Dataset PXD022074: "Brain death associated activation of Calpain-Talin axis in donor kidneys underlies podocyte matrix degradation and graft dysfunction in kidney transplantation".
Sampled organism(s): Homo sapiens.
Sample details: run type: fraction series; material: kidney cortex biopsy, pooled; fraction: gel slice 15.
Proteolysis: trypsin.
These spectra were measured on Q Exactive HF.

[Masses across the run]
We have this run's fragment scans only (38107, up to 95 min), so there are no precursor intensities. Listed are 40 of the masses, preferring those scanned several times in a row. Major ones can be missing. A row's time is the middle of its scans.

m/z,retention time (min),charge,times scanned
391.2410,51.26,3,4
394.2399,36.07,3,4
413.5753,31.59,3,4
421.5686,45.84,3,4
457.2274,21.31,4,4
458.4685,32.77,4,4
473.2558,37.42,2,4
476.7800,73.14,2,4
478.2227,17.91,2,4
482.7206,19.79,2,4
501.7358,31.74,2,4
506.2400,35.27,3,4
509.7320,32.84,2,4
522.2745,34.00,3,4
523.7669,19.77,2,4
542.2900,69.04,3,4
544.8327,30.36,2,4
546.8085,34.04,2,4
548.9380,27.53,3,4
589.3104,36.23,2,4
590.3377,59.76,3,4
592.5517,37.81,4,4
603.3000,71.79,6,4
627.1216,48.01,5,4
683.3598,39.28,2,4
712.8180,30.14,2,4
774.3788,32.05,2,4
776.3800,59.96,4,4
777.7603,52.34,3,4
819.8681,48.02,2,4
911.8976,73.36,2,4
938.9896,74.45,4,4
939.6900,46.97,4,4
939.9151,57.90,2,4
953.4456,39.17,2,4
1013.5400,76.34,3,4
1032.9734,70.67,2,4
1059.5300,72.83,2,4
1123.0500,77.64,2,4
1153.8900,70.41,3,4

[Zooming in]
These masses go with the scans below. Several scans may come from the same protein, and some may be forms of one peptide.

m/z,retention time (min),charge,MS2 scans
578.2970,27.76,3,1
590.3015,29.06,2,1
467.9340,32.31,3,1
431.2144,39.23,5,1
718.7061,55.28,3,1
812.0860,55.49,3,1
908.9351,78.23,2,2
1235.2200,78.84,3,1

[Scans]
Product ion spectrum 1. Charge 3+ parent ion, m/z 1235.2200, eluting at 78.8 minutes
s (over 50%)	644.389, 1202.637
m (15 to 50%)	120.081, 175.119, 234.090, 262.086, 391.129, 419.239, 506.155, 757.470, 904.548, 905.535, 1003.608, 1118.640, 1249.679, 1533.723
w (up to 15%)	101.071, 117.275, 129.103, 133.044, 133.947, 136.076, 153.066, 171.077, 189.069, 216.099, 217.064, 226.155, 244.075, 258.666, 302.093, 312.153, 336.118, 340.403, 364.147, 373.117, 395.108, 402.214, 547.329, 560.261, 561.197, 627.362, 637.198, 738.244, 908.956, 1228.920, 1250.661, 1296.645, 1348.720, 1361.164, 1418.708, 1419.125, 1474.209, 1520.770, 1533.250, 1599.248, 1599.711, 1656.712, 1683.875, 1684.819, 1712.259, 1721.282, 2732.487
Matched peaks: 120.081 [Imm-F], 133.044 [a1], 136.076 [Imm-Y], 175.119 [y1], 226.155 [internal-PK], 234.090 [a2], 244.075 [b2-18], 262.086 [b2], 336.118 [internal-YGD], 364.147 [internal-FSQ(deam)], 373.117 [b3-18], 391.129 [b3], 402.214 [y3-17], 419.239 [y3], 506.155 [b4], 547.329 [y4], 627.362 [y5-17], 637.198 [b5], 644.389 [y5], 738.244 [b6], 757.470 [y6], 904.548 [y7], 1003.608 [y8], 1118.640 [y9], 1249.679 [y10], 1296.645 [y21(2+)], 1348.720 [y11], 1361.164 [y22(2+)], 1418.708 [y23(2+)], 1474.209 [y24-18(2+)], 1520.770 [y13], 1533.723 [y25(2+)], 1599.248 [y26(2+)], 1683.875 [y14], 1712.259 [y28-18(2+)], 1721.282 [y28(2+)]
Proposed sequence: C(cam)TEDMTEDELREFFSQ(deam)YGDVMDVFIPKPFR via the M+1 peak
Reliability: 90%
Source protein: TAR DNA-binding protein 43 (TARDBP, Q13148)

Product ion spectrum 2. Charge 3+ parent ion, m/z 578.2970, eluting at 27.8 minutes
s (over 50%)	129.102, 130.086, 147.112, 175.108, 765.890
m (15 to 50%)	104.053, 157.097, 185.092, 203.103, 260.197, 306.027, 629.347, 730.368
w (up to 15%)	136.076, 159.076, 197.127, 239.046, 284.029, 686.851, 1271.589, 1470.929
Matched peaks: 129.102 [y1-18], 130.086 [y1-17], 147.112 [y1], 159.076 [internal-AS], 175.108 [a2], 185.092 [b2-18], 197.127 [internal-PV], 203.103 [b2], 260.197 [y2], 629.347 [y11(2+)], 686.851 [y12(2+)], 730.368 [y13(2+)], 765.890 [y14(2+)]
Proposed sequence: TTASDGEQTTREPVLK
Reliability: 90%
Source protein: Metallophosphoesterase 1 (MPPE1, Q53F39)

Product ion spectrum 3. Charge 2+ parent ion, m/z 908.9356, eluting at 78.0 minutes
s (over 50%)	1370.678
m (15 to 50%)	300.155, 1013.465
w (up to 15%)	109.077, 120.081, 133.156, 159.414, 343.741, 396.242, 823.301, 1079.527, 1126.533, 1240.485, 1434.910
Matched peaks: 120.081 [Imm-F], 300.155 [b3], 1013.465 [y7], 1126.533 [y8], 1370.678 [y10]
Proposed sequence: ADLM(ox)PFLYWNMMLR
Reliability: 90%
Source protein: Sulfide:quinone oxidoreductase, mitochondrial (SQOR, Q9Y6N5)

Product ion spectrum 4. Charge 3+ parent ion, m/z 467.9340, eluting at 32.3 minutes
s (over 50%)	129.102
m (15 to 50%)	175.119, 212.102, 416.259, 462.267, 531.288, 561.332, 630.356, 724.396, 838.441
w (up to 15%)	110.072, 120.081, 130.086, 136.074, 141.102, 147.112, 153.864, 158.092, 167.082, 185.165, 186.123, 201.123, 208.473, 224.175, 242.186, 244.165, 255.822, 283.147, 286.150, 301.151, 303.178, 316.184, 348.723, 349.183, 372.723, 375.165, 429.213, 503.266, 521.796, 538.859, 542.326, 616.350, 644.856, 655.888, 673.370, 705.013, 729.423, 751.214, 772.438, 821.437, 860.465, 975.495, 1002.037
Matched peaks: 141.102 [b3-18(2+)], 158.092 [y1-17], 175.119 [y1], 186.123 [internal-KG], 224.175 [b2-18], 242.186 [b2], 286.150 [y2-17], 301.151 [internal-GKD], 303.178 [y2], 416.259 [y3], 531.288 [y4], 542.326 [b5], 630.356 [y5], 644.856 [y11(2+)], 673.370 [b6], 729.423 [y6], 772.438 [b7], 860.465 [y7], 975.495 [y8]
Proposed sequence: LKGKDMVVDIQR
Reliability: 99%
Source protein: Nuclear migration protein nudC (NUDC, Q9Y266)

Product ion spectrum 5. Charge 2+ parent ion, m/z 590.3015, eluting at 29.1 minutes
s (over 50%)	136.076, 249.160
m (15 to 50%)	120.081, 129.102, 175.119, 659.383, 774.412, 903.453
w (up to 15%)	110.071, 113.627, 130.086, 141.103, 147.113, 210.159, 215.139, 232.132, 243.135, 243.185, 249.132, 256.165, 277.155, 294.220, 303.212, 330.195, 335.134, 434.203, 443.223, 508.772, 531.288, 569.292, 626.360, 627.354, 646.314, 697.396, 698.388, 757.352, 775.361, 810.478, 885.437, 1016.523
Matched peaks: 129.102 [y1-18], 130.086 [y1-17], 136.076 [Imm-Y], 147.113 [y1], 215.139 [internal-LE-28], 243.135 [internal-LE], 249.160 [a2], 277.155 [b2], 303.212 [y2], 330.195 [y6(2+)], 443.223 [y8-18(2+)], 508.772 [y9(2+)], 659.383 [y6], 774.412 [y7], 885.437 [y8-18], 903.453 [y8]
Proposed sequence: YLEDGGLERK
Reliability: 99%
Source protein: Epoxide hydrolase 1 (EPHX1, P07099)

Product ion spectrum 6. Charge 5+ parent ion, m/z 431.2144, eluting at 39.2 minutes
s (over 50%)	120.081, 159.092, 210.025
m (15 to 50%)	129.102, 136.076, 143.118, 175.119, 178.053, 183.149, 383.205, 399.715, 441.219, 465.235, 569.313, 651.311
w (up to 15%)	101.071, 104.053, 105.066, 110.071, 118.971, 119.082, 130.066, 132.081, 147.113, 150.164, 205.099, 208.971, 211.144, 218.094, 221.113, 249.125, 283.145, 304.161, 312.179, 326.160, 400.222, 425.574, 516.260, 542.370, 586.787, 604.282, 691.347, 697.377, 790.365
Matched peaks: 101.071 [Imm-Q], 104.053 [Imm-M], 110.071 [Imm-H], 120.081 [Imm-F], 136.076 [Imm-Y], 159.092 [Imm-W], 175.119 [y1], 221.113 [y3(2+)], 283.145 [a2], 304.161 [y2], 399.715 [y6(2+)], 441.219 [y3], 465.235 [y7(2+)], 569.313 [y4], 586.787 [y9(2+)], 697.377 [y5]
Proposed sequence: FYKENLGQGWMTQKHER
Reliability: 99%
Source protein: Epoxide hydrolase 1 (EPHX1, P07099)

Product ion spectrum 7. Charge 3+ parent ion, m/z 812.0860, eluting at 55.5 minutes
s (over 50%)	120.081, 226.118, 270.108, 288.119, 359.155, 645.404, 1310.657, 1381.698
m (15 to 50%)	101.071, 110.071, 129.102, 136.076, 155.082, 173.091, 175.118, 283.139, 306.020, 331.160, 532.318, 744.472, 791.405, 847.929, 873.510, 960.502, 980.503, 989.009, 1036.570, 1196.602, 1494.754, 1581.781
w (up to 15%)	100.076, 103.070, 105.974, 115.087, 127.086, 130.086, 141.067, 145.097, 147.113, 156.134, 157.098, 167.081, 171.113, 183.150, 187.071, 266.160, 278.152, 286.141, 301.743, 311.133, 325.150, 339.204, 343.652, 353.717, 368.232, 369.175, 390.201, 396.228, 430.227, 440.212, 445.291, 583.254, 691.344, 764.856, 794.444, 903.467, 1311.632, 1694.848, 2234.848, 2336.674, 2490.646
Matched peaks: 101.071 [Imm-Q], 129.102 [internal-VG-28], 136.076 [Imm-Y], 145.097 [a2], 155.082 [b2-18], 157.098 [internal-VG], 171.113 [internal-AV], 173.091 [b2], 175.118 [y1], 187.071 [internal-DA], 226.118 [internal-PQ], 270.108 [b3-18], 283.139 [internal-GPQ], 286.141 [internal-DAV], 288.119 [b3], 331.160 [a4], 339.204 [internal-PQL], 359.155 [b4], 440.212 [b5-18], 445.291 [y4], 532.318 [y5], 645.404 [y6], 691.344 [y12(2+)], 744.472 [y7], 791.405 [y14(2+)], 873.510 [y8], 903.467 [y16-17(2+)], 960.502 [y17(2+)], 980.503 [y18-17(2+)], 989.009 [y18(2+)], 1036.570 [y9], 1196.602 [y10], 1310.657 [y11], 1381.698 [y12], 1494.754 [y13], 1581.781 [y14]
Proposed sequence: ATDAVGPQLSLANC(cam)YEVLSAAKR
Reliability: 99%
Source protein: Kelch repeat and BTB domain-containing protein 11 (KBTBD11, O94819)

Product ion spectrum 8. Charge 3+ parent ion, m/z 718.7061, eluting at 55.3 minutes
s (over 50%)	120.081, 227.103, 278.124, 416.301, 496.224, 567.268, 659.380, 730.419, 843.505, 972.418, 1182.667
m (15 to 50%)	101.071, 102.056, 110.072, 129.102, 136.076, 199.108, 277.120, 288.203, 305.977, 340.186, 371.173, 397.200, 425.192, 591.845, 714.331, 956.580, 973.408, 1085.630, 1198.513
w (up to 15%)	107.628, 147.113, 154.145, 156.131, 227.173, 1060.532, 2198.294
Matched peaks: 101.071 [Imm-Q], 102.056 [Imm-E], 110.072 [Imm-H], 120.081 [Imm-F], 129.102 [y1-18], 147.113 [y1], 199.108 [internal-EP-28], 227.103 [internal-EP], 227.173 [internal-LL], 277.120 [internal-FE], 278.124 [b3], 340.186 [internal-PEL], 397.200 [a4], 416.301 [y3], 425.192 [b4], 496.224 [b5], 567.268 [b6], 591.845 [y10(2+)], 659.380 [y5], 714.331 [b7], 730.419 [y6], 843.505 [y7], 956.580 [y8], 972.418 [b9], 1085.630 [y9], 1182.667 [y10], 1198.513 [b11]
Proposed sequence: (+26)-GGHFAAFEEPELLAQDIRK
Reliability: 90%
Source protein: Epoxide hydrolase 1 (EPHX1, P07099)

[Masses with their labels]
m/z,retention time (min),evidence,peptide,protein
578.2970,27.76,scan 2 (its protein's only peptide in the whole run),TTASDGEQTTREPVLK,MPPE1 (rests on one peptide)
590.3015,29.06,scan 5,YLEDGGLERK,EPHX1
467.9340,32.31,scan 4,LKGKDMVVDIQR,NUDC
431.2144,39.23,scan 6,FYKENLGQGWMTQKHER,EPHX1
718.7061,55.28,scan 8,(+26)-GGHFAAFEEPELLAQDIRK,EPHX1
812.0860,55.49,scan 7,ATDAVGPQLSLANC(cam)YEVLSAAKR,KBTBD11
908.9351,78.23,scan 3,ADLM(ox)PFLYWNMMLR,SQOR
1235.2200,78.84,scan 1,C(cam)TEDMTEDELREFFSQ(deam)YGDVMDVFIPKPFR via the M+1 peak,TARDBP

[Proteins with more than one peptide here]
- Scans 5, 6 and 8: 3 peptides of Epoxide hydrolase 1 (EPHX1, P07099). These scans cover residues 339-348, 373-389 and 429-447 of its 455 residues.